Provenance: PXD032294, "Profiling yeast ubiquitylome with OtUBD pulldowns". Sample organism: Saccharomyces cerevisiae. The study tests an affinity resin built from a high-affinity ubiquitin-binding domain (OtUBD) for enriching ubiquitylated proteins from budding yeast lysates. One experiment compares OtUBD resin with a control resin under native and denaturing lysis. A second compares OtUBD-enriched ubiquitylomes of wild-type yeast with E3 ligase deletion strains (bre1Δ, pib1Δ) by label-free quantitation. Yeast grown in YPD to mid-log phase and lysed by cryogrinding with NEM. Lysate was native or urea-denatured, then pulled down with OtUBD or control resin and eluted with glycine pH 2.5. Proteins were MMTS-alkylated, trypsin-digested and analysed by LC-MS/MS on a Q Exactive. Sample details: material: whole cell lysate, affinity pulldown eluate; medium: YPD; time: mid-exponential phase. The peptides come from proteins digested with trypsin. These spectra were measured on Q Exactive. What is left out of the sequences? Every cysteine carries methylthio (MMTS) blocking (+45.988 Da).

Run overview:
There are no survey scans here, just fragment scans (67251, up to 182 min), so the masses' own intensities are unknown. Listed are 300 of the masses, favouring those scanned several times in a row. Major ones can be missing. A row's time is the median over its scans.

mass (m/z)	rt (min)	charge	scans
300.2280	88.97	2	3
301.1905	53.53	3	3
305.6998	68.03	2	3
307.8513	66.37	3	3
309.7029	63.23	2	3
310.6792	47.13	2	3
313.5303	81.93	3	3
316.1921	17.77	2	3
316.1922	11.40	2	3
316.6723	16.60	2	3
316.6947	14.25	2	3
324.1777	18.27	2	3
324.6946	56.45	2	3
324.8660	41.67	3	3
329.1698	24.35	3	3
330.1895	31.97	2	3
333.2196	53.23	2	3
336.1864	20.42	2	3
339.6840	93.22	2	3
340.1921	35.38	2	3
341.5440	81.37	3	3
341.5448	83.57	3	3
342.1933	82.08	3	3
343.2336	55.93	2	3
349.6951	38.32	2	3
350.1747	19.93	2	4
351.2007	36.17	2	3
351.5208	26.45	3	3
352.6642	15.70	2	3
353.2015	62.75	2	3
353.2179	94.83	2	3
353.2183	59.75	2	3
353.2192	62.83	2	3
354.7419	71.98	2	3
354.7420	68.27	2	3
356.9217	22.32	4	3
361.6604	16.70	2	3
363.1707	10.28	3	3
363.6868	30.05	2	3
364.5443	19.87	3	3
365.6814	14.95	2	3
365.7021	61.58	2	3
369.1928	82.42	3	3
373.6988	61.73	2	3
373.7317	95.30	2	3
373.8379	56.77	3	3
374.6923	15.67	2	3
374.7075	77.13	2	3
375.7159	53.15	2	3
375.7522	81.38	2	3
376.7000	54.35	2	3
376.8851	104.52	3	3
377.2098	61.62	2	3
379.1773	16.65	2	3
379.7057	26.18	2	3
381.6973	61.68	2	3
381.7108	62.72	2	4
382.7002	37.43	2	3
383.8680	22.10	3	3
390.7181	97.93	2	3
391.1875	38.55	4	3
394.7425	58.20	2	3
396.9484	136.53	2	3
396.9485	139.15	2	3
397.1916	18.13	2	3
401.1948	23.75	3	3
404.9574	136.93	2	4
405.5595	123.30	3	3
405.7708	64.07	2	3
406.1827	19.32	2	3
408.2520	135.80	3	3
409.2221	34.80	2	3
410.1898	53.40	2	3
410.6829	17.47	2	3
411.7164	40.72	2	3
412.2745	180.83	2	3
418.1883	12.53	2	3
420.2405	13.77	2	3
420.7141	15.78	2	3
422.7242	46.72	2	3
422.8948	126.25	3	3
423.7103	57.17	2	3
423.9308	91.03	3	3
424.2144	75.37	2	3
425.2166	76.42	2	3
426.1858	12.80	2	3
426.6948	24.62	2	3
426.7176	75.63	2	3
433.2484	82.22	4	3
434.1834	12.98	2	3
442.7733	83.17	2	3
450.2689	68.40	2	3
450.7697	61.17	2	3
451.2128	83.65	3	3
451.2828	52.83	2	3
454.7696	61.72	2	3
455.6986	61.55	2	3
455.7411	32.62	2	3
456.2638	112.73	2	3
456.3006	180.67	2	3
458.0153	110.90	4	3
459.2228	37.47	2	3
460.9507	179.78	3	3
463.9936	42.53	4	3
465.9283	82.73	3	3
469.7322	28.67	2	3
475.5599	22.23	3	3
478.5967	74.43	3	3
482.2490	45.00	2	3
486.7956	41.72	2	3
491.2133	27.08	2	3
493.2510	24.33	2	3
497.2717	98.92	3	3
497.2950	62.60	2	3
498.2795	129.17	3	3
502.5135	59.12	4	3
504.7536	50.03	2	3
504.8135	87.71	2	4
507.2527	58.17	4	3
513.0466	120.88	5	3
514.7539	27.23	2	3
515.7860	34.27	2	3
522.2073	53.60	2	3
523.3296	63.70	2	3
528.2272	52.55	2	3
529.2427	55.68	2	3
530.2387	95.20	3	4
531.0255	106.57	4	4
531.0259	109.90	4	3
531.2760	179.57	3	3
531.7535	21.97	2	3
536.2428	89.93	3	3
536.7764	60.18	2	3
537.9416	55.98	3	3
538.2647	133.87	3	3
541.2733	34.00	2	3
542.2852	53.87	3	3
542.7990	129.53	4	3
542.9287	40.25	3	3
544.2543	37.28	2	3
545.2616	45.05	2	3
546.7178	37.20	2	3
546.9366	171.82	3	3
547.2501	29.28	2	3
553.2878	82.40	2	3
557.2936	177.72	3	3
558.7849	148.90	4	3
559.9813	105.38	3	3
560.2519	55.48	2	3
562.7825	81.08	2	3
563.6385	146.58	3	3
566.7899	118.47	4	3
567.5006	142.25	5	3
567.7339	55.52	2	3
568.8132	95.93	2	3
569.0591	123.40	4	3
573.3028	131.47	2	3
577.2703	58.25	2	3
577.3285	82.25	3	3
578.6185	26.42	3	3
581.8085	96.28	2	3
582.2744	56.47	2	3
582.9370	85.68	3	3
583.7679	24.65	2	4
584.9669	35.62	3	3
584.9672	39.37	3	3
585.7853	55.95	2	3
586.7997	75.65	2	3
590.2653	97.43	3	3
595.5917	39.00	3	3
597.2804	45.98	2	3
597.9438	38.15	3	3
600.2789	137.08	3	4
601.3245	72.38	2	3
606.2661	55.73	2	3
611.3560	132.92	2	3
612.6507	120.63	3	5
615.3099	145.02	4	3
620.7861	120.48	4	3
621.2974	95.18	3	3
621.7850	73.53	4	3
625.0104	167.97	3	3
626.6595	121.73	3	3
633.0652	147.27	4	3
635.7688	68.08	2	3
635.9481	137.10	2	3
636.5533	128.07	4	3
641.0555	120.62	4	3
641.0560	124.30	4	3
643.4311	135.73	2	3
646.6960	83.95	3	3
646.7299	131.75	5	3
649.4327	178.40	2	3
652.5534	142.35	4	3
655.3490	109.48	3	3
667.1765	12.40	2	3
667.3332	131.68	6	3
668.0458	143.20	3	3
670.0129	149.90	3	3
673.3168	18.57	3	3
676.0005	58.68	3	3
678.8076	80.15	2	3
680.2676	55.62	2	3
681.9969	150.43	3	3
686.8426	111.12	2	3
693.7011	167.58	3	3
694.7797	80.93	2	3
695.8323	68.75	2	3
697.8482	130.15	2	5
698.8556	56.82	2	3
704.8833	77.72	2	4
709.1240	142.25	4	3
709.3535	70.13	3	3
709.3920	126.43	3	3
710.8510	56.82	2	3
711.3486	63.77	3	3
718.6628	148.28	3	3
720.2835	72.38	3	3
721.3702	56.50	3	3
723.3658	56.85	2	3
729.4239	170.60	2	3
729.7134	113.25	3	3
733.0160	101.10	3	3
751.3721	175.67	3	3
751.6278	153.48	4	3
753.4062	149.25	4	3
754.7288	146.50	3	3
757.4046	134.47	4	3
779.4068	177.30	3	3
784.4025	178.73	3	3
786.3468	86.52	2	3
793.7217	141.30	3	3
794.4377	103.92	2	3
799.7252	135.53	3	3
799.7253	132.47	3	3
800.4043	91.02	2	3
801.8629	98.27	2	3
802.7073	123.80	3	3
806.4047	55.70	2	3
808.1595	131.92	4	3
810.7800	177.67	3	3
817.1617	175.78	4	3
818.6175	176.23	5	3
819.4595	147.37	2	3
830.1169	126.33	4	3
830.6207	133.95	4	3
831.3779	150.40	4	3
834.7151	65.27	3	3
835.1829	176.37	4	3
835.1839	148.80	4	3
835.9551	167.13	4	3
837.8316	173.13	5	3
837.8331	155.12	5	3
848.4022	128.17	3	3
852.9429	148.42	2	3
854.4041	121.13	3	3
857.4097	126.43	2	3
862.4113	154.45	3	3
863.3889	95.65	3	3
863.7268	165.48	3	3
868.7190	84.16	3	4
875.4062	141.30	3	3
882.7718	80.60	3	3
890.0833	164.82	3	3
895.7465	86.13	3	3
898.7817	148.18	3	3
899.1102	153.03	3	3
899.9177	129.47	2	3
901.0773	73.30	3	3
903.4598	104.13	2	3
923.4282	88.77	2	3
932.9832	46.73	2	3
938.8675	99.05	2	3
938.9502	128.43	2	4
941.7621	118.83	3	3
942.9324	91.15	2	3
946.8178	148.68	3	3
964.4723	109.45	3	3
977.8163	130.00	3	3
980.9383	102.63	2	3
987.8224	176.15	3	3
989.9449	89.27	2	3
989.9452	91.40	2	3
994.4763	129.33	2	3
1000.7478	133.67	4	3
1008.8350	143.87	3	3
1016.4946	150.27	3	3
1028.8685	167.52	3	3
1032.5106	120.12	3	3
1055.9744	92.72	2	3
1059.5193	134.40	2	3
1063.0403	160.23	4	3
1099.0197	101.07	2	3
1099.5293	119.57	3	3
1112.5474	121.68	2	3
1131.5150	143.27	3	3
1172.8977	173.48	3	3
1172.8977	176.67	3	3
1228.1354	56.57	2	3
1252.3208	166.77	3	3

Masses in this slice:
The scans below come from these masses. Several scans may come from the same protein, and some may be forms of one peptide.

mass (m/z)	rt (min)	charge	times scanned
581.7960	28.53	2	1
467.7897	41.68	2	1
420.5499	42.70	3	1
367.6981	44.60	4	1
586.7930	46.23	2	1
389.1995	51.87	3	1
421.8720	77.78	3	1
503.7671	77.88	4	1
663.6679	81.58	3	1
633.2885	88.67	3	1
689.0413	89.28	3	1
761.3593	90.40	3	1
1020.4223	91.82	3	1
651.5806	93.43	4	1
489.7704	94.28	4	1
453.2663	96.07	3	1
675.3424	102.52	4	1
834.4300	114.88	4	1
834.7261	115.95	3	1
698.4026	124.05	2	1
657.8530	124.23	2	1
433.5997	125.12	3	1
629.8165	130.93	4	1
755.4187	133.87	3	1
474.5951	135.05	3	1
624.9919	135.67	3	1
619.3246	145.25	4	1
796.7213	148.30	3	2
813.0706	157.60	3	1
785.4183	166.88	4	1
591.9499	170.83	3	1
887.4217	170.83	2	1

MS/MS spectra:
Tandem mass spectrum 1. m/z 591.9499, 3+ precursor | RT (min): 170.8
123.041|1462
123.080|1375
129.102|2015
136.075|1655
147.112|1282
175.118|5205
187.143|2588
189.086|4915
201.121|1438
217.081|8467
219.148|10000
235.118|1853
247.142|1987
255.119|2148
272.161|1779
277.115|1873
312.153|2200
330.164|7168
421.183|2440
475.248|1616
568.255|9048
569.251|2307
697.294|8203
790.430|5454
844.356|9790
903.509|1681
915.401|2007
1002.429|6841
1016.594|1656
Sequence: SELSEILSAFEFMDR
How sure: 0.99
Source protein: D-2-hydroxyglutarate--pyruvate transhydrogenase DLD3 (DLD3, P39976)
Annotation: 844.36 -> y6; 568.26 -> y4; 217.08 -> b2; 697.29 -> y5; 330.16 -> b3; 1002.43 -> y8; 175.12 -> y1; 189.09 -> a2; 421.18 -> y3; 312.15 -> b3-18; 915.40 -> y7; 277.12 -> int FE; 272.16 -> int LSA; 201.12 -> int LS

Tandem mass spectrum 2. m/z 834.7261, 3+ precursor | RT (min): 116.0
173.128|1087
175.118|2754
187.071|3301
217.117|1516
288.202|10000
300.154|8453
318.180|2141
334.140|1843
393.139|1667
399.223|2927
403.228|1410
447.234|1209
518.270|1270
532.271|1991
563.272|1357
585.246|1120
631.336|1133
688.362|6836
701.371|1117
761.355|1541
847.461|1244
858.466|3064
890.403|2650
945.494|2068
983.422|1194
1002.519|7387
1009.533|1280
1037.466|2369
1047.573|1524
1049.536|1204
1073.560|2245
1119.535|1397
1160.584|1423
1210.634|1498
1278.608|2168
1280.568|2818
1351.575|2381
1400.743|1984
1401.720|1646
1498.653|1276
Sequence: DALVYNDYAGSGNSAGSGLGVEDIR picked at isotope +2
How sure: 0.95
Source protein: SAGA complex/transcription factor TFIID complex subunit TAF9 (TAF9, Q05027)
Annotation: 288.20 -> y2; 300.15 -> b3; 1002.52 -> y10; 688.36 -> y6; 187.07 -> b2; 858.47 -> y8; 399.22 -> b4; 175.12 -> y1; 1073.56 -> y11; 945.49 -> y9; 532.27 -> y4; 393.14 -> int YND; 1160.58 -> y12; 403.23 -> y3; 631.34 -> y5

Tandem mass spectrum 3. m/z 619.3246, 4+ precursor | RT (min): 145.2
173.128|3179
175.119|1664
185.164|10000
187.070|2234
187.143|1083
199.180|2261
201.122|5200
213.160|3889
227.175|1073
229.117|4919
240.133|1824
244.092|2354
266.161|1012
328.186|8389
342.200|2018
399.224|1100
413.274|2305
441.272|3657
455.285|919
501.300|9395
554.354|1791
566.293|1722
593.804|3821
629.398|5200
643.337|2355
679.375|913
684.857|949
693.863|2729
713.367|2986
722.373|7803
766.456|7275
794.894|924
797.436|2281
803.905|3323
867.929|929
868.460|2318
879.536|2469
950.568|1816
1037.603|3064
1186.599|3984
Sequence: LVDLIGEGAYGTVCSAIHKPSGIK
How sure: 0.99
Source protein: Mitogen-activated protein kinase KSS1 (KSS1, P14681)
Annotation: 185.16 -> a2; 501.30 -> y5; 328.19 -> b3; 722.37 -> y14^2; 766.46 -> y7; 201.12 -> int TV; 629.40 -> y6; 229.12 -> int DL; 1186.60 -> y11; 213.16 -> b2; 593.80 -> y11^2; 441.27 -> b4; 803.91 -> y15^2; 173.13 -> int TV-28; 1037.60 -> y10; 713.37 -> y14-18^2; 693.86 -> y13^2; 879.54 -> y8; 643.34 -> y12^2; 244.09 -> int GEG; 413.27 -> a4; 797.44 -> b8; 199.18 -> int LI-28; 187.07 -> int GE; 342.20 -> int DLI; 950.57 -> y9; 554.35 -> b5; 399.22 -> int DLIG; 227.18 -> int LI; 266.16 -> int HK; 684.86 -> y13-18^2; 867.93 -> y17^2; 794.89 -> y15-18^2

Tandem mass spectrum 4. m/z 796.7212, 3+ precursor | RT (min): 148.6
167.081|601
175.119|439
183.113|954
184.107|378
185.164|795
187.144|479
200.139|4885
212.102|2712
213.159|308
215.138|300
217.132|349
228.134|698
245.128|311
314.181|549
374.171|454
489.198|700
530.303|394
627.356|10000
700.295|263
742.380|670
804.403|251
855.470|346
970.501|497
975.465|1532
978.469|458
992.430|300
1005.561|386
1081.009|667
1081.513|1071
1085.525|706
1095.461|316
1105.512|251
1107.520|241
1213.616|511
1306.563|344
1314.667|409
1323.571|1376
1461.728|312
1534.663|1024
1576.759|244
Sequence: NIPNPFEDFTKDDIDPGAINR
How sure: 0.99
Source protein: Phospholipid-transporting ATPase DNF1 (DNF1, P32660)
Annotation: 627.36 -> y6; 200.14 -> a2; 212.10 -> int PN; 975.47 -> y17^2; 1081.51 -> y19^2+i; 1085.53 -> y10; 489.20 -> int PFED; 228.13 -> b2; 742.38 -> y7; 1081.01 -> y19^2; 314.18 -> y6^2; 1213.62 -> y11; 970.50 -> y9; 374.17 -> int PFE; 175.12 -> y1; 1314.67 -> y12; 530.30 -> y5; 184.11 -> int PN-28; 217.13 -> int PF-28; 855.47 -> y8; 1461.73 -> y13; 245.13 -> int PF; 700.30 -> int PNPFED; 1576.76 -> y14; 1107.52 -> b20^2

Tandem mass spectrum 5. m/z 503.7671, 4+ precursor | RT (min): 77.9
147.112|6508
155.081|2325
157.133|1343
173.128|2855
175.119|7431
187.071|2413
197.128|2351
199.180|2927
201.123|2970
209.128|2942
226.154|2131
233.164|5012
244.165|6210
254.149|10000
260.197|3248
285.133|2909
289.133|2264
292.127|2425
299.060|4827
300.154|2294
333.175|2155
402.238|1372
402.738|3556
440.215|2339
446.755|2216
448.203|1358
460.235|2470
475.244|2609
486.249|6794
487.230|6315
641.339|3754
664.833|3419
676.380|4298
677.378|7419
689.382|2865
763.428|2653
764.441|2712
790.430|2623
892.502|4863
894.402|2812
Sequence: IGELSALTEQSNKPYHPK
How sure: 0.90
Source protein: Protein DSF2 (DSF2, P38213)
Annotation: 147.11 -> y1; 244.17 -> y2; 641.34 -> y5; 664.83 -> y11^2; 300.15 -> b3; 226.15 -> y2-18

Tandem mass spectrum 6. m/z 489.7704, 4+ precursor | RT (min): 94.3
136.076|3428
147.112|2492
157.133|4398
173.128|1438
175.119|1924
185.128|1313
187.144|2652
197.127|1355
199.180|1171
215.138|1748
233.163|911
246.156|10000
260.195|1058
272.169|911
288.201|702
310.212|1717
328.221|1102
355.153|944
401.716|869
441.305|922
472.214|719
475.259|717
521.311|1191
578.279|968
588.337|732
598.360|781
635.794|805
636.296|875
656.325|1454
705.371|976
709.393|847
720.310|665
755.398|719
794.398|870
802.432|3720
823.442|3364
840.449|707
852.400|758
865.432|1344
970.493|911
Sequence: ALVDRPALGNFPSKDLDK
How sure: 0.85
Source protein: 4-aminobutyrate aminotransferase (UGA1, P17649)
Annotation: 157.13 -> a2; 802.43 -> y7; 147.11 -> y1; 656.33 -> int PSKDLD; 185.13 -> b2; 705.37 -> y6; 401.72 -> y7^2; 475.26 -> y8^2

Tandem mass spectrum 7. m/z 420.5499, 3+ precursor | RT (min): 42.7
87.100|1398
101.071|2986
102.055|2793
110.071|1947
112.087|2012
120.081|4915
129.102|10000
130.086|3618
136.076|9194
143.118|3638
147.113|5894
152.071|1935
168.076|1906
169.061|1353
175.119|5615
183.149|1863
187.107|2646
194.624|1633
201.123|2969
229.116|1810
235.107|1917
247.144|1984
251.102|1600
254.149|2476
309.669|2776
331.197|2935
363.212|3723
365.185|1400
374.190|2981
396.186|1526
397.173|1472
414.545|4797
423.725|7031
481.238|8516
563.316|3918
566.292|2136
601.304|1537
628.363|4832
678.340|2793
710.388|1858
Sequence: QGIDVETEGRR
How sure: 0.99
Source protein: Phospholipid-transporting ATPase DNF1 (DNF1, P32660)
Annotation: 481.24 -> y8^2; 423.73 -> y7^2; 175.12 -> y1; 414.55 -> parent-18^3; 101.07 -> a1; 374.19 -> y6^2; 102.06 -> imm(E); 309.67 -> y5^2; 566.29 -> y10^2; 112.09 -> imm(R-17); 168.08 -> b2-18; 194.62 -> y3^2; 601.30 -> y5-17; 396.19 -> b4-18; 397.17 -> b4-17; 365.19 -> y6-18^2; 169.06 -> b2-17

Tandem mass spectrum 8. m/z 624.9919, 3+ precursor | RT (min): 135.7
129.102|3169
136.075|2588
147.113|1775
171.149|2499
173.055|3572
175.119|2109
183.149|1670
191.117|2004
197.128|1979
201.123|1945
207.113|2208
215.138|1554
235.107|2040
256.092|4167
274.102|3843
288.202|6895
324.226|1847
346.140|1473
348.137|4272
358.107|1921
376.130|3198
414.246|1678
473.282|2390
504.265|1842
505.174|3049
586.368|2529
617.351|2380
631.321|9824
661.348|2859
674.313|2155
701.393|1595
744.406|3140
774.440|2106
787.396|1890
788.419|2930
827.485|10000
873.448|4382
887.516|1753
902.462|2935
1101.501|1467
Sequence: EVENSVSLLNSDIANLR
How sure: 0.90
Source protein: Structural maintenance of chromosomes protein 1 (SMC1, P32908)
Annotation: 288.20 -> y2; 902.46 -> y8; 788.42 -> y7; 586.37 -> y5; 473.28 -> y4; 175.12 -> y1; 201.12 -> a2; 701.39 -> y6

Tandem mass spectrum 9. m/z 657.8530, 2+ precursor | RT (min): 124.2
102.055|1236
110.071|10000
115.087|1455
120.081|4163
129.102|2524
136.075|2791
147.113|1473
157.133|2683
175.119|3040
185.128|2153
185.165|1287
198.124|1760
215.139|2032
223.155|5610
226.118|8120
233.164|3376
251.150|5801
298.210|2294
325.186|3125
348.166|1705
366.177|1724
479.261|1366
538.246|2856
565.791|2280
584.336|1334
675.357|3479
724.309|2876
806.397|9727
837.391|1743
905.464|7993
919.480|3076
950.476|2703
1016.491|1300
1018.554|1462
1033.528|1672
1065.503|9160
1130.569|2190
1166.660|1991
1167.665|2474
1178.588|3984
Sequence: ALPQVMGTWGVR
How sure: 0.99
Source protein: SAGA complex/transcription factor TFIID complex subunit TAF9 (TAF9, Q05027)
Annotation: 806.40 -> y7; 905.46 -> y8; 675.36 -> y6; 325.19 -> int PQV; 175.12 -> y1; 157.13 -> a2; 565.79 -> y10^2; 1130.57 -> y10; 185.13 -> b2; 1033.53 -> y9; 1016.49 -> y9-17

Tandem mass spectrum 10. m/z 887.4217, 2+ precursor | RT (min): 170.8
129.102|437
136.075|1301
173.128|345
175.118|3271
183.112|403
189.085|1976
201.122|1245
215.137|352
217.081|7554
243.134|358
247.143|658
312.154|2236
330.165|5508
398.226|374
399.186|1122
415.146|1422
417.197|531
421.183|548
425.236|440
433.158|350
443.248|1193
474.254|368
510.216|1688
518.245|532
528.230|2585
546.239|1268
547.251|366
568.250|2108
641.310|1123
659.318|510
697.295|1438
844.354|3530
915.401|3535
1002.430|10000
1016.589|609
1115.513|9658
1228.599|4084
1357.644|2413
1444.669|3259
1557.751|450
The same neutral mass as scan 1, in a different charge state and at about the same time. The peaks in common include scan 1's b3, y1, y3, y4, y5, y6, y7 and y8.
Sequence: SELSEILSAFEFMDR
How sure: 0.99
Source protein: D-2-hydroxyglutarate--pyruvate transhydrogenase DLD3 (DLD3, P39976)
Annotation: 1002.43 -> y8; 1115.51 -> y9; 217.08 -> b2; 330.17 -> b3; 1228.60 -> y10; 915.40 -> y7; 844.35 -> y6; 175.12 -> y1; 1444.67 -> y12; 528.23 -> b5-18; 1357.64 -> y11; 312.15 -> b3-18; 568.25 -> y4; 189.09 -> a2; 697.30 -> y5; 546.24 -> b5; 201.12 -> int LS; 443.25 -> int LSEI; 641.31 -> b6-18; 399.19 -> b4-18; 421.18 -> y3; 518.25 -> a5; 417.20 -> b4; 659.32 -> b6; 1557.75 -> y13; 183.11 -> int LS-18; 243.13 -> int EL; 215.14 -> int EL-28; 173.13 -> int LS-28

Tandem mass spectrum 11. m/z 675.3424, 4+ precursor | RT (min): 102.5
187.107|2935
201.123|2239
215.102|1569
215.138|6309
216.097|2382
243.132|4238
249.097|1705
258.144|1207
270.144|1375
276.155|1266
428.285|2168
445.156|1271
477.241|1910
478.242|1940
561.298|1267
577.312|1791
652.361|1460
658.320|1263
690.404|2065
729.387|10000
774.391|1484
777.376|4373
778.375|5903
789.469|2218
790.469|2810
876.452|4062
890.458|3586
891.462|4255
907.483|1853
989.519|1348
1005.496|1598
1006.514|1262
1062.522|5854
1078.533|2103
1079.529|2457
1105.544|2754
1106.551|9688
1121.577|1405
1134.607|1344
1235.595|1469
Sequence: NKGQQFALYESEAQLSVAKEEAQK picked at isotope +2
How sure: 0.40
Other candidates: NKGQQFALYESEAQ[Deamidated]LSVAKEEAQK picked at isotope +1 (prob. 0.05)
Source protein: Small ribosomal subunit protein uS17m (MRPS17, Q03246), if the peptide is right
Annotation for the first candidate: 1062.52 -> y19-17^2; 774.39 -> b7; 989.52 -> y9; 258.14 -> y2-17

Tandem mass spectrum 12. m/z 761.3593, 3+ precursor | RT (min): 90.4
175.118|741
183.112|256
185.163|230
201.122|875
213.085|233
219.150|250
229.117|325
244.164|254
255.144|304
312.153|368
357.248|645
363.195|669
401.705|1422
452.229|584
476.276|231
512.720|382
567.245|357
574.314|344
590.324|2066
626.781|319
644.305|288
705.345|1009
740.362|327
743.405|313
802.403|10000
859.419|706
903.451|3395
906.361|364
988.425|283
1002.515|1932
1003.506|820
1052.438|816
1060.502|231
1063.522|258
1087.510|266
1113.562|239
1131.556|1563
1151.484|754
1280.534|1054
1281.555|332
Sequence: GSTM[Oxidation]GPDKDFVEVTPDNISTR
How sure: 0.99
Source protein: Small ribosomal subunit protein uS8m (MRPS8, Q03799)
Annotation: 802.40 -> y7; 903.45 -> y8; 590.32 -> y5; 1002.52 -> y9; 1131.56 -> y10; 401.71 -> y7^2; 1280.53 -> b12; 705.35 -> y6; 201.12 -> int VT; 1052.44 -> b10; 1151.48 -> b11; 175.12 -> y1; 859.42 -> y15-18^2; 363.20 -> y3; 452.23 -> y8^2; 567.25 -> b11-18^2; 229.12 -> int VE; 988.43 -> b10-64; 183.11 -> int VT-18; 1113.56 -> y10-18; 213.09 -> int PD; 1060.50 -> y19-18^2; 476.28 -> y4

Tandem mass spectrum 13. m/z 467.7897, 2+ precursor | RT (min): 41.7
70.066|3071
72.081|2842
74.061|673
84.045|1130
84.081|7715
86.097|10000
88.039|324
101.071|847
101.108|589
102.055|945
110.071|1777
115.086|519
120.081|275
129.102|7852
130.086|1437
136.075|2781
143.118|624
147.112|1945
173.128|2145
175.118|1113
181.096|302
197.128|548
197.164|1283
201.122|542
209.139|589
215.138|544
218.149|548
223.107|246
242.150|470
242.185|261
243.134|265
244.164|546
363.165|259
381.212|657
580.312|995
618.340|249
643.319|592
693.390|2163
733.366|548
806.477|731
Sequence: KIIGAAYAK
How sure: 0.99
Source protein: Protein phosphatase 2C homolog 7, mitochondrial (PTC7, P38797)
Annotation: 86.10 -> imm(L/I); 129.10 -> y1-18; 84.08 -> imm(K-17); 136.08 -> imm(Y); 693.39 -> y7; 147.11 -> y1; 130.09 -> y1-17; 580.31 -> y6; 806.48 -> y8; 381.21 -> y3; 101.11 -> a1; 218.15 -> y2; 201.12 -> y2-17; 242.15 -> int IGA; 242.19 -> b2; 363.17 -> int GAAY

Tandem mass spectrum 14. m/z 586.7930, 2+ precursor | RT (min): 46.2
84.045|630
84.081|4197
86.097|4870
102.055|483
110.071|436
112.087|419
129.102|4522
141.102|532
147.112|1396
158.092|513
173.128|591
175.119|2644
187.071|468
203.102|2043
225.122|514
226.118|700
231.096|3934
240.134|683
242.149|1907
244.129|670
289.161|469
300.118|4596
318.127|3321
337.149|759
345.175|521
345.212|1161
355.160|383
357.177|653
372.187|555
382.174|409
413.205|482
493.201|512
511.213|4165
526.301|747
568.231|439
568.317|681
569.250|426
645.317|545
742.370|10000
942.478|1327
Sequence: TESIPGPESQK
How sure: 0.99
Source protein: 4-aminobutyrate aminotransferase (UGA1, P17649)
Annotation: 742.37 -> y7; 86.10 -> imm(L/I); 300.12 -> b3-18; 129.10 -> y1-18; 84.08 -> imm(K-17); 231.10 -> b2; 318.13 -> b3; 203.10 -> a2; 147.11 -> y1; 942.48 -> y9; 84.05 -> imm(E-18); 645.32 -> y6; 345.18 -> y3-17; 102.06 -> imm(E); 413.21 -> b4-18

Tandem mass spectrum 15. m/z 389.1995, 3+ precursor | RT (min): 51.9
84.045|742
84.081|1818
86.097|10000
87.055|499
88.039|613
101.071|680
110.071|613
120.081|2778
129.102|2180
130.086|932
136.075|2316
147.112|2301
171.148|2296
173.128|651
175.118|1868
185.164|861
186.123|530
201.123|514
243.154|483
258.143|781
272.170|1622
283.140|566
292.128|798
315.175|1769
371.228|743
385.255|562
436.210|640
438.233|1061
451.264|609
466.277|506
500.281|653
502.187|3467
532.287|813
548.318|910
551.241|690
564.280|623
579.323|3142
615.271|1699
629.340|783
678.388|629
Sequence: DRDDLIYQK
How sure: 0.99
Source protein: Protein phosphatase 2C homolog 7, mitochondrial (PTC7, P38797)
Annotation: 86.10 -> imm(L/I); 502.19 -> b4; 136.08 -> imm(Y); 147.11 -> y1; 129.10 -> y1-18; 84.08 -> imm(K-17); 615.27 -> b5; 438.23 -> y3; 130.09 -> y1-17; 292.13 -> int YQ; 258.14 -> y2-17; 84.05 -> imm(Q-17); 101.07 -> imm(Q); 88.04 -> a1

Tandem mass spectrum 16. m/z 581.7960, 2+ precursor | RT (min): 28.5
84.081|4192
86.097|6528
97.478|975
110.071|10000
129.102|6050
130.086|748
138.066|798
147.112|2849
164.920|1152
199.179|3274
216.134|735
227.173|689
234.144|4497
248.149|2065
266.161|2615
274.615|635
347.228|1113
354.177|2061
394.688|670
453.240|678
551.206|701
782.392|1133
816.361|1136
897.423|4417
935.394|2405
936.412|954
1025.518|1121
Sequence: HKDGTNYLSK
How sure: 0.99
Source protein: High-affinity hexose transporter HXT7 (HXT7, P39004) (or a close relative)
Annotation: 110.07 -> imm(H); 86.10 -> imm(L/I); 129.10 -> y1-18; 234.14 -> y2; 897.42 -> y8; 84.08 -> imm(K-17); 147.11 -> y1; 266.16 -> b2; 248.15 -> b2-18; 816.36 -> b7; 782.39 -> y7; 1025.52 -> y9; 347.23 -> y3; 130.09 -> y1-17; 216.13 -> y2-18

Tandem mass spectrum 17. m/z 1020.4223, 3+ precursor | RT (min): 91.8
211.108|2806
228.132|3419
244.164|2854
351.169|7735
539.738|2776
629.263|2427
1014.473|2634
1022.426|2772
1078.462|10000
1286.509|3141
Sequence: LNN[Deamidated]GSGTFDDVELDNDSGEPHTNYDGM[Oxidation]K picked at isotope +1
How sure: 0.55
Other candidates: LNNGSGTFDDVELDN[Deamidated]DSGEPHTNYDGM[Oxidation]K picked at isotope +1 (prob. 0.05)
Source protein: Phospholipid-transporting ATPase DNF1 (DNF1, P32660), if the peptide is right
Annotation for the first candidate: 1078.46 -> y9; 351.17 -> y3; 228.13 -> b2; 1286.51 -> y23^2; 211.11 -> b2-17; 539.74 -> y9^2; 1022.43 -> b10; 629.26 -> y5

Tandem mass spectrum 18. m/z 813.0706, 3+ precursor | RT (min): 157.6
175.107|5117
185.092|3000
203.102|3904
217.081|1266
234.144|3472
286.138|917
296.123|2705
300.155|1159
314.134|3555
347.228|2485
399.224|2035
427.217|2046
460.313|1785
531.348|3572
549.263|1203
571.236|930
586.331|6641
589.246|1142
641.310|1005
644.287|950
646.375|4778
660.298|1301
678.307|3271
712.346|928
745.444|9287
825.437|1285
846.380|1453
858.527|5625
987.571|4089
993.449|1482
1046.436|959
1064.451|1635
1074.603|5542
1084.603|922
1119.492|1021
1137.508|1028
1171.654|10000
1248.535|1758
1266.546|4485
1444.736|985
Sequence: TTGDDVKEFGSEPSEIVDALLSK
How sure: 0.99
Source protein: Phospholipid-transporting ATPase DNF1 (DNF1, P32660)
Annotation: 1171.65 -> y11; 745.44 -> y7; 586.33 -> y11^2; 858.53 -> y8; 1074.60 -> y10; 175.11 -> a2; 646.38 -> y6; 1266.55 -> b12; 987.57 -> y9; 203.10 -> b2; 531.35 -> y5; 314.13 -> int SEP; 234.14 -> y2; 185.09 -> b2-18; 296.12 -> int SEP-18; 347.23 -> y3; 427.22 -> int PSEI; 399.22 -> int IVDA; 460.31 -> y4; 1248.54 -> b12-18; 993.45 -> b9; 846.38 -> b8; 217.08 -> int SE; 300.16 -> int DAL; 589.25 -> b6; 1137.51 -> b11; 1119.49 -> b11-18; 641.31 -> int PSEIVD; 571.24 -> b6-18; 286.14 -> int VDA

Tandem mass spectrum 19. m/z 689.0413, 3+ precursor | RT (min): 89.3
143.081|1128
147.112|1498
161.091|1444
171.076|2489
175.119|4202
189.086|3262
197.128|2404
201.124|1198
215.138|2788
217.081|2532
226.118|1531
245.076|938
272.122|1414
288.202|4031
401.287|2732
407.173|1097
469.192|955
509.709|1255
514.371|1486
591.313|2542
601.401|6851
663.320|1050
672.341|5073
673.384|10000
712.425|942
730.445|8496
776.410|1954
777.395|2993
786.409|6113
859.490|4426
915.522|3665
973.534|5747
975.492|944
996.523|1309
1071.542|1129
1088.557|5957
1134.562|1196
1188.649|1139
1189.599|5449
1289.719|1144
Sequence: KQYGWLTSSVNKPTSLGAK
How sure: 0.90
Source protein: Transcription initiation factor TFIID subunit 4 (TAF4, P50105)
Annotation: 673.38 -> y7; 915.52 -> y9; 776.41 -> b6; 147.11 -> y1; 201.12 -> y2-17; 1188.65 -> y12; 663.32 -> b5

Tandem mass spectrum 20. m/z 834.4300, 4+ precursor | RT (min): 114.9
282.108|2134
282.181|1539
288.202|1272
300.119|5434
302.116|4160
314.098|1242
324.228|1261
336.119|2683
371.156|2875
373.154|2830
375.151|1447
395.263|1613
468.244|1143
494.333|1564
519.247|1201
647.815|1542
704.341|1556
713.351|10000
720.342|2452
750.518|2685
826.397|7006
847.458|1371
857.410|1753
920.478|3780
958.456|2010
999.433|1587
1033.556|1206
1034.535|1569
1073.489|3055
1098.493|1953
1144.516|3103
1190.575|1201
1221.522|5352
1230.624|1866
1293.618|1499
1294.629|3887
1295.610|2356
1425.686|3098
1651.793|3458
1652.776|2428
Sequence: [Acetyl]-STSADTDTIKKPILAVPEPALADTHSEEISR
How sure: 0.90
Source protein: Nucleoside transporter FUN26 (FUN26, P31381)
Annotation: 713.35 -> y13^2; 826.40 -> y15^2; 300.12 -> b3-18; 1651.79 -> y15; 1144.52 -> y10; 1425.69 -> y13; 1073.49 -> y9; 371.16 -> b4-18; 720.34 -> y6; 958.46 -> y8; 1230.62 -> b24-18^2; 857.41 -> y7; 395.26 -> int PILA; 494.33 -> int PILAV; 704.34 -> y13-18^2; 282.18 -> int PAL; 375.15 -> int TSAD; 324.23 -> int PIL; 1190.58 -> b11; 468.24 -> int PALAD

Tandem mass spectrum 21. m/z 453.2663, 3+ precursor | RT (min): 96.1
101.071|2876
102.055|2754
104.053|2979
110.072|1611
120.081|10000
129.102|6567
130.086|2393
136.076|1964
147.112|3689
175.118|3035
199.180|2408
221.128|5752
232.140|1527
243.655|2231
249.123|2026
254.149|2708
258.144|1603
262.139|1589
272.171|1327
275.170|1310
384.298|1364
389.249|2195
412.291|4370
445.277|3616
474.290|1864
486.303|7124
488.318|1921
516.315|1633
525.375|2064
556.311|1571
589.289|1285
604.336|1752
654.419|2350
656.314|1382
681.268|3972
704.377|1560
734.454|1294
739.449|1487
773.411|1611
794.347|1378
Sequence: KGLIIEMQGIQK
How sure: 0.99
Source protein: Phospholipid-transporting ATPase DNF1 (DNF1, P32660)
Annotation: 129.10 -> y1-18; 412.29 -> b4; 147.11 -> y1; 445.28 -> y4; 104.05 -> imm(M); 101.07 -> imm(Q); 102.06 -> imm(E); 130.09 -> y1-17; 654.42 -> b6; 525.38 -> b5; 258.14 -> y2-17; 556.31 -> y5-17; 704.38 -> y6; 384.30 -> a4; 275.17 -> y2

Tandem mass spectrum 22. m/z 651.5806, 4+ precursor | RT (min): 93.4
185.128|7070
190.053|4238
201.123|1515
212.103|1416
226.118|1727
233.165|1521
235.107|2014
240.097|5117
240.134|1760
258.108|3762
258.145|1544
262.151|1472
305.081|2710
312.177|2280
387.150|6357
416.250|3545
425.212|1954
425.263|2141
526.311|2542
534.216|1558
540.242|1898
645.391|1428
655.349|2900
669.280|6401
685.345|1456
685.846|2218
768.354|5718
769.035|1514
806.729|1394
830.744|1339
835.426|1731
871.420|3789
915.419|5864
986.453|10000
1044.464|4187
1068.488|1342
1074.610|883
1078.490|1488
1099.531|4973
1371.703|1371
Sequence: IALGLEKEDYENKIDSEETLHR picked at isotope +1
How sure: 0.85
Source protein: Transcription initiation factor TFIID subunit 4 (TAF4, P50105)
Annotation: 986.45 -> y8; 185.13 -> b2; 1099.53 -> y9; 871.42 -> y7; 655.35 -> y5; 526.31 -> y4; 312.18 -> y2; 425.26 -> y3; 769.04 -> y19^3; 806.73 -> y20^3

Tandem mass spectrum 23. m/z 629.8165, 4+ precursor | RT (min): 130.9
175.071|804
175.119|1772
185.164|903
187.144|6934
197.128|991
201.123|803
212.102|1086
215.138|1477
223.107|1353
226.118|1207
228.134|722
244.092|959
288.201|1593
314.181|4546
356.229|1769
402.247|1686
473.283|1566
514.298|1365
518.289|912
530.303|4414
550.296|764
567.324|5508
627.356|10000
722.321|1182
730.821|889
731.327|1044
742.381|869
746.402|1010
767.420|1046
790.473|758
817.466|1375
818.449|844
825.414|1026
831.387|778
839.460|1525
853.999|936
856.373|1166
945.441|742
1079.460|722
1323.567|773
Compared with scan 4, the neutral mass is about 128.10 Da heavier. Shared peaks include scan 4's y1, y5, y6, y6^2 and y7. Shifted by that mass: scan 4's b2 to 356.23 (b3 here).
Sequence: KNIPNPFEDFTKDDIDPGAINR
How sure: 0.90
Source protein: Phospholipid-transporting ATPase DNF1 (DNF1, P32660)
Annotation: 627.36 -> y6; 567.32 -> b5; 314.18 -> y6^2; 530.30 -> y5; 175.12 -> y1; 356.23 -> b3; 402.25 -> y3; 473.28 -> y4; 226.12 -> b2-17; 212.10 -> int PN; 742.38 -> y7; 831.39 -> b14^2; 550.30 -> b5-17; 945.44 -> b16^2; 228.13 -> int NI

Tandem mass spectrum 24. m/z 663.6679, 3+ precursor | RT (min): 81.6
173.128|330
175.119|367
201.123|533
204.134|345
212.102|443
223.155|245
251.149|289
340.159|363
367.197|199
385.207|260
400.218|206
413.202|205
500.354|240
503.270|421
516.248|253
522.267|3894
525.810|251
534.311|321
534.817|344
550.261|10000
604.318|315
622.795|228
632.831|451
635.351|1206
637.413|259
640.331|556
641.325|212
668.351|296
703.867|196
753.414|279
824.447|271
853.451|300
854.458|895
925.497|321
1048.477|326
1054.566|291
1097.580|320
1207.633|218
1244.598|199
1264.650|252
Sequence: GANPNQAAGPGGATALHWAAR picked at isotope +1
How sure: 0.98
Source protein: Probable palmitoyltransferase AKR2 (AKR2, Q12013)
Annotation: 640.33 -> y5; 632.83 -> y13^2; 503.27 -> y4; 175.12 -> y1; 340.16 -> b4; 925.50 -> y8; 604.32 -> y12^2; 668.35 -> y14^2; 753.41 -> y6; 824.45 -> y7; 1264.65 -> y13; 1207.63 -> y12; 703.87 -> y15^2

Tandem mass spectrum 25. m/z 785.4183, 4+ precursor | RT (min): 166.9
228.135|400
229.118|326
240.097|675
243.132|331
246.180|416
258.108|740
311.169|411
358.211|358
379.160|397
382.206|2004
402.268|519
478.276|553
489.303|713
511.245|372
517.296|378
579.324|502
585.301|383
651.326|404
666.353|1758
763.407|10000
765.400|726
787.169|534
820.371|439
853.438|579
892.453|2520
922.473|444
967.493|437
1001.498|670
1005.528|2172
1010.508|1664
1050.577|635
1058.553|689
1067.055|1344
Sequence: VKRDEFFKPIWEELDSLLEPSTFVGR picked at isotope +1
How sure: 0.90
Source protein: Adenylosuccinate lyase (ADE13, Q05911)
Annotation: 763.41 -> y7; 892.45 -> y8; 1005.53 -> y9; 382.21 -> y7^2; 666.35 -> y6; 1010.51 -> b16^2; 1067.06 -> b17^2; 1058.55 -> b17-17^2; 1001.50 -> b16-18^2; 1050.58 -> b8; 478.28 -> y4; 579.32 -> y5; 922.47 -> b7; 243.13 -> int EL; 229.12 -> int LD

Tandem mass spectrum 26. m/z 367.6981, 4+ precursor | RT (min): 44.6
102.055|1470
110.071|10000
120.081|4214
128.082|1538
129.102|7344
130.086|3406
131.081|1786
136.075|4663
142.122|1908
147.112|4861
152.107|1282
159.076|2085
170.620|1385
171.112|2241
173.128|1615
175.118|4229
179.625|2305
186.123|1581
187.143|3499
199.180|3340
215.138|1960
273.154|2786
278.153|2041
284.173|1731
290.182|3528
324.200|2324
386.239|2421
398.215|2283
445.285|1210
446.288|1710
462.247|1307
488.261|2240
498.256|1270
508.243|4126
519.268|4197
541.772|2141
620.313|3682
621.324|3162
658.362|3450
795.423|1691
Sequence: KGSISAEHGIGFHK
How sure: 0.99
Source protein: D-2-hydroxyglutarate--pyruvate transhydrogenase DLD3 (DLD3, P39976)
Annotation: 110.07 -> imm(H); 129.10 -> y1-18; 147.11 -> y1; 120.08 -> imm(F); 519.27 -> b11^2; 658.36 -> y6; 130.09 -> y1-17; 273.15 -> b3; 386.24 -> b4; 398.22 -> y7^2; 171.11 -> int GI; 488.26 -> y4; 541.77 -> y10^2; 159.08 -> int SA; 131.08 -> int SA-28; 284.17 -> y2; 795.42 -> y7; 186.12 -> b2; 102.06 -> imm(E); 498.26 -> y9^2

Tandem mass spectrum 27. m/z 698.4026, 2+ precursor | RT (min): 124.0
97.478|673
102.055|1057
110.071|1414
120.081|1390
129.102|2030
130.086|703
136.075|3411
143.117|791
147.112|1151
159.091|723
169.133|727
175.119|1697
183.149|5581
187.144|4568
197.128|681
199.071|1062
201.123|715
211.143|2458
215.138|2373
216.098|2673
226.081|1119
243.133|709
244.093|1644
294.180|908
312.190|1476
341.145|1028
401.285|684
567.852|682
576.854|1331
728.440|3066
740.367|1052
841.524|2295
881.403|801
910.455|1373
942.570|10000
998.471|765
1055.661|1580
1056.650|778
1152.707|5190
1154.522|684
Sequence: NEPITINNVLLR
How sure: 0.99
Source protein: Phospholipid-transporting ATPase DNF1 (DNF1, P32660)
Annotation: 942.57 -> y8; 183.15 -> int PI-28; 1152.71 -> y10; 187.14 -> int IT-28; 728.44 -> y6; 216.10 -> a2; 211.14 -> int PI; 215.14 -> int IT; 841.52 -> y7; 175.12 -> y1; 244.09 -> b2; 1055.66 -> y9; 312.19 -> int PIT; 576.85 -> y10^2; 226.08 -> b2-18; 102.06 -> imm(E); 341.15 -> b3; 294.18 -> int PIT-18; 401.29 -> y3; 567.85 -> y10-18^2; 197.13 -> int IT-18

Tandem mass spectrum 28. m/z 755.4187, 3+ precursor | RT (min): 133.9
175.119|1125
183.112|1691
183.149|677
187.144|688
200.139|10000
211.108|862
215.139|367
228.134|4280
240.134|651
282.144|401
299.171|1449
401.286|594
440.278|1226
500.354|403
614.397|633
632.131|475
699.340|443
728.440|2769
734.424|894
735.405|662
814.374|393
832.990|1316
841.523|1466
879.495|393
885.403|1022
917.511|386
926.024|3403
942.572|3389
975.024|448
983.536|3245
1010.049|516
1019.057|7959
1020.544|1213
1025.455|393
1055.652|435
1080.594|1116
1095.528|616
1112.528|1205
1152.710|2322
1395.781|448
Against scan 27, this peptide measures about 868.44 Da heavier. Recurring here: scan 27's y1, y3, y6, y7, y8, y9 and y10. Shifted by that mass: scan 27's b2 to 1112.53 (b10 here).
Sequence: NLADGEIRNEPITINNVLLR
How sure: 0.99
Source protein: Phospholipid-transporting ATPase DNF1 (DNF1, P32660)
Annotation: 200.14 -> a2; 1019.06 -> y18^2; 228.13 -> b2; 926.02 -> y16^2; 942.57 -> y8; 983.54 -> y17^2; 728.44 -> y6; 1152.71 -> y10; 841.52 -> y7; 299.17 -> b3; 832.99 -> y14^2; 1112.53 -> b10; 175.12 -> y1; 211.11 -> b2-17; 187.14 -> int IT-28; 614.40 -> y5; 401.29 -> y3; 1010.05 -> y18-18^2; 975.02 -> y17-17^2; 1395.78 -> y12; 1055.65 -> y9; 500.35 -> y4; 282.14 -> b3-17; 917.51 -> y16-17^2; 215.14 -> int IT

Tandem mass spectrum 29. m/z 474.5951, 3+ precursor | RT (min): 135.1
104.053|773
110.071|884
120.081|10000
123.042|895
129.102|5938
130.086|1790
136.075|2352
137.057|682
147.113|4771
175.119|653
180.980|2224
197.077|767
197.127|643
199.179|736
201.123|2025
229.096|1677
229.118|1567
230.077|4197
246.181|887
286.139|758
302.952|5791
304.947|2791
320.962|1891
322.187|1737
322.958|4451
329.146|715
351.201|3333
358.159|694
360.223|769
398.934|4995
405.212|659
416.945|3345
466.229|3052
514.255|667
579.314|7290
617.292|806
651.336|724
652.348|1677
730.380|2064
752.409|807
Sequence: MKVEELIIDGFK
How sure: 0.99
Source protein: Structural maintenance of chromosomes protein 2 (SMC2, P38989)
Annotation: 120.08 -> imm(F); 579.31 -> y5; 129.10 -> y1-18; 147.11 -> y1; 351.20 -> y3; 466.23 -> y4; 730.38 -> b6; 130.09 -> y1-17; 617.29 -> b5; 104.05 -> imm(M); 286.14 -> int IDG; 358.16 -> int VEE

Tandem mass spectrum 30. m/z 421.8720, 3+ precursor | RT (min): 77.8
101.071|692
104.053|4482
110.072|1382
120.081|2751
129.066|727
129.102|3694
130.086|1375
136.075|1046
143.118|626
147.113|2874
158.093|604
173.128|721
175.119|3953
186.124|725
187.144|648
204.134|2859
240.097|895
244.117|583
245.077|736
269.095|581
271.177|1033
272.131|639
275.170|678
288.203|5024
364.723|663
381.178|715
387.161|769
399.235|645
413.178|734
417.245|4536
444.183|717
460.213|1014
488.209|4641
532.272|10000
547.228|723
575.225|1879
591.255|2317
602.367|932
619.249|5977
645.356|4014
Sequence: DRDTMIDELR
How sure: 0.99
Source protein: Phospholipid-transporting ATPase DNF1 (DNF1, P32660)
Annotation: 532.27 -> y4; 619.25 -> b5; 288.20 -> y2; 488.21 -> b4; 417.25 -> y3; 104.05 -> imm(M); 645.36 -> y5; 175.12 -> y1; 591.26 -> a5; 271.18 -> y2-17; 460.21 -> a4; 387.16 -> b3; 245.08 -> int DE; 399.24 -> y3-18; 272.13 -> b2; 158.09 -> y1-17

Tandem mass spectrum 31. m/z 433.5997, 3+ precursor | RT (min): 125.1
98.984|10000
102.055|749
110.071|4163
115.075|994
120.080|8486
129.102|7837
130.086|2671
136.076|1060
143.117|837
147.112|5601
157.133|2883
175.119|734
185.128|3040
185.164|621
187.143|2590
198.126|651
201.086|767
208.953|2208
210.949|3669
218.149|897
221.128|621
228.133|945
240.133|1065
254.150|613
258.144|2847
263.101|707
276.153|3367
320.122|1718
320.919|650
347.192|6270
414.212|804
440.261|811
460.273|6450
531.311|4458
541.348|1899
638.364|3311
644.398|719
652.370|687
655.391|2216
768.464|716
Sequence: KLWLNLAIAEK
How sure: 0.99
Source protein: Adenylosuccinate lyase (ADE13, Q05911)
Annotation: 129.10 -> y1-18; 460.27 -> y4; 347.19 -> y3; 147.11 -> y1; 531.31 -> y5; 276.15 -> y2; 638.36 -> b5-17; 258.14 -> y2-18; 130.09 -> y1-17; 655.39 -> b5; 541.35 -> b4; 414.21 -> int WLN; 102.06 -> imm(E); 644.40 -> y6

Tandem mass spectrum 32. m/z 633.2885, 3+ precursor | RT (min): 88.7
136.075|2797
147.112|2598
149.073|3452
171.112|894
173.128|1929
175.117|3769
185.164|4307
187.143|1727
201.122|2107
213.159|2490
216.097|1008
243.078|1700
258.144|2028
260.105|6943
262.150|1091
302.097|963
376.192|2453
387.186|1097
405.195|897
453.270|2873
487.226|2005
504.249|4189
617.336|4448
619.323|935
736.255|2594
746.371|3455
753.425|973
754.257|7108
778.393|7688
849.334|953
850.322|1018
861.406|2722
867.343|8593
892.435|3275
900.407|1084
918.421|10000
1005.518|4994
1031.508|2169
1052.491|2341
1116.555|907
Sequence: EHNEEDIIGDELQNSR
How sure: 0.99
Source protein: Rho-GTPase-activating protein RGD3 (RGD3, P38870)
Annotation: 918.42 -> y8; 867.34 -> b7; 754.26 -> b6; 617.34 -> y5; 504.25 -> y4; 175.12 -> y1; 746.37 -> y6; 861.41 -> y7; 736.26 -> b6-18; 376.19 -> y3; 1031.51 -> y9; 487.23 -> y4-17; 262.15 -> y2; 900.41 -> y8-18; 850.32 -> b7-17; 302.10 -> int GDE; 849.33 -> b7-18; 171.11 -> int IG

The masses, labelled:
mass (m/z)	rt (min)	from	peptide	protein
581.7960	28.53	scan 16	HKDGTNYLSK	HXT7 (or a close relative)
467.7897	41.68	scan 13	KIIGAAYAK	PTC7
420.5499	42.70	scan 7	QGIDVETEGRR	DNF1
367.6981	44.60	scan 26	KGSISAEHGIGFHK	DLD3
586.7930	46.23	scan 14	TESIPGPESQK	UGA1
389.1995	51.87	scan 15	DRDDLIYQK	PTC7
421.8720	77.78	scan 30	DRDTMIDELR	DNF1
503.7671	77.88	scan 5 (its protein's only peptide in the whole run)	IGELSALTEQSNKPYHPK	DSF2 (rests on one peptide)
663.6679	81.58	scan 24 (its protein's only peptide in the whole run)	GANPNQAAGPGGATALHWAAR picked at isotope +1	AKR2 (rests on one peptide)
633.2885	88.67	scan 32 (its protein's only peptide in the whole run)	EHNEEDIIGDELQNSR	RGD3 (rests on one peptide)
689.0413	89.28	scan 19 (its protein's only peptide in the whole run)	KQYGWLTSSVNKPTSLGAK	TAF4 (rests on one peptide)
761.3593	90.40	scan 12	GSTM[Oxidation]GPDKDFVEVTPDNISTR	MRPS8
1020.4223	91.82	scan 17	LNN[Deamidated]GSGTFDDVELDNDSGEPHTNYDGM[Oxidation]K picked at isotope +1 (uncertain)	DNF1, if the peptide is right
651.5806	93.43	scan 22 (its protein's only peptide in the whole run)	IALGLEKEDYENKIDSEETLHR picked at isotope +1	TAF4 (rests on one peptide)
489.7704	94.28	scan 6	ALVDRPALGNFPSKDLDK	UGA1
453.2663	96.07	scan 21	KGLIIEMQGIQK	DNF1
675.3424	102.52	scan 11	NKGQQFALYESEAQLSVAKEEAQK picked at isotope +2 (only a guess)	MRPS17, if the peptide is right
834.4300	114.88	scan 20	[Acetyl]-STSADTDTIKKPILAVPEPALADTHSEEISR	FUN26
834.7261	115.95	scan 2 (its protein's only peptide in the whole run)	DALVYNDYAGSGNSAGSGLGVEDIR picked at isotope +2	TAF9 (rests on one peptide)
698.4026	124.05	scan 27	NEPITINNVLLR	DNF1
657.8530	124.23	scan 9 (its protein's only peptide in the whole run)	ALPQVMGTWGVR	TAF9 (rests on one peptide)
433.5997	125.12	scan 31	KLWLNLAIAEK	ADE13
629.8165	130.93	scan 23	KNIPNPFEDFTKDDIDPGAINR	DNF1
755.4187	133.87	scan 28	NLADGEIRNEPITINNVLLR	DNF1
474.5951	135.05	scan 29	MKVEELIIDGFK	SMC2
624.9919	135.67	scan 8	EVENSVSLLNSDIANLR	SMC1
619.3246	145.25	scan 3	LVDLIGEGAYGTVCSAIHKPSGIK	KSS1
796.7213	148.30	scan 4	NIPNPFEDFTKDDIDPGAINR	DNF1
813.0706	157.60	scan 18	TTGDDVKEFGSEPSEIVDALLSK	DNF1
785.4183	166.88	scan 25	VKRDEFFKPIWEELDSLLEPSTFVGR picked at isotope +1	ADE13
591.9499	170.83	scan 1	SELSEILSAFEFMDR	DLD3
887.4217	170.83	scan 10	SELSEILSAFEFMDR	DLD3

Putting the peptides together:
- Scans 1, 10 and 26: 2 peptides of D-2-hydroxyglutarate--pyruvate transhydrogenase DLD3 (DLD3, P39976). These scans cover residues 269-283 and 448-461 of its 496 residues.
- Scans 2 and 9: 2 peptides of SAGA complex/transcription factor TFIID complex subunit TAF9 (TAF9, Q05027). These scans cover residues 70-94 and 125-136 of its 157 residues.
- Scans 4, 7, 18, 21, 23, 27, 28 and 30: 8 peptides of Phospholipid-transporting ATPase DNF1 (DNF1, P32660). These scans cover residues 142-163, 489-508, 704-714, 722-731, 821-832 and 1017-1039 of its 1571 residues. Scan 17 may belong here too.
- Scans 6 and 14: 2 peptides of 4-aminobutyrate aminotransferase (UGA1, P17649). These scans cover residues 19-29 and 96-113 of its 471 residues.
- Scans 13 and 15: 2 peptides of Protein phosphatase 2C homolog 7, mitochondrial (PTC7, P38797). These scans cover residues 71-79 and 153-161 of its 343 residues.
- Scans 19 and 22: 2 peptides of Transcription initiation factor TFIID subunit 4 (TAF4, P50105). These scans cover residues 278-299 and 313-331 of its 388 residues.
- Scans 25 and 31: 2 peptides of Adenylosuccinate lyase (ADE13, Q05911). These scans cover residues 35-45 and 424-449 of its 482 residues.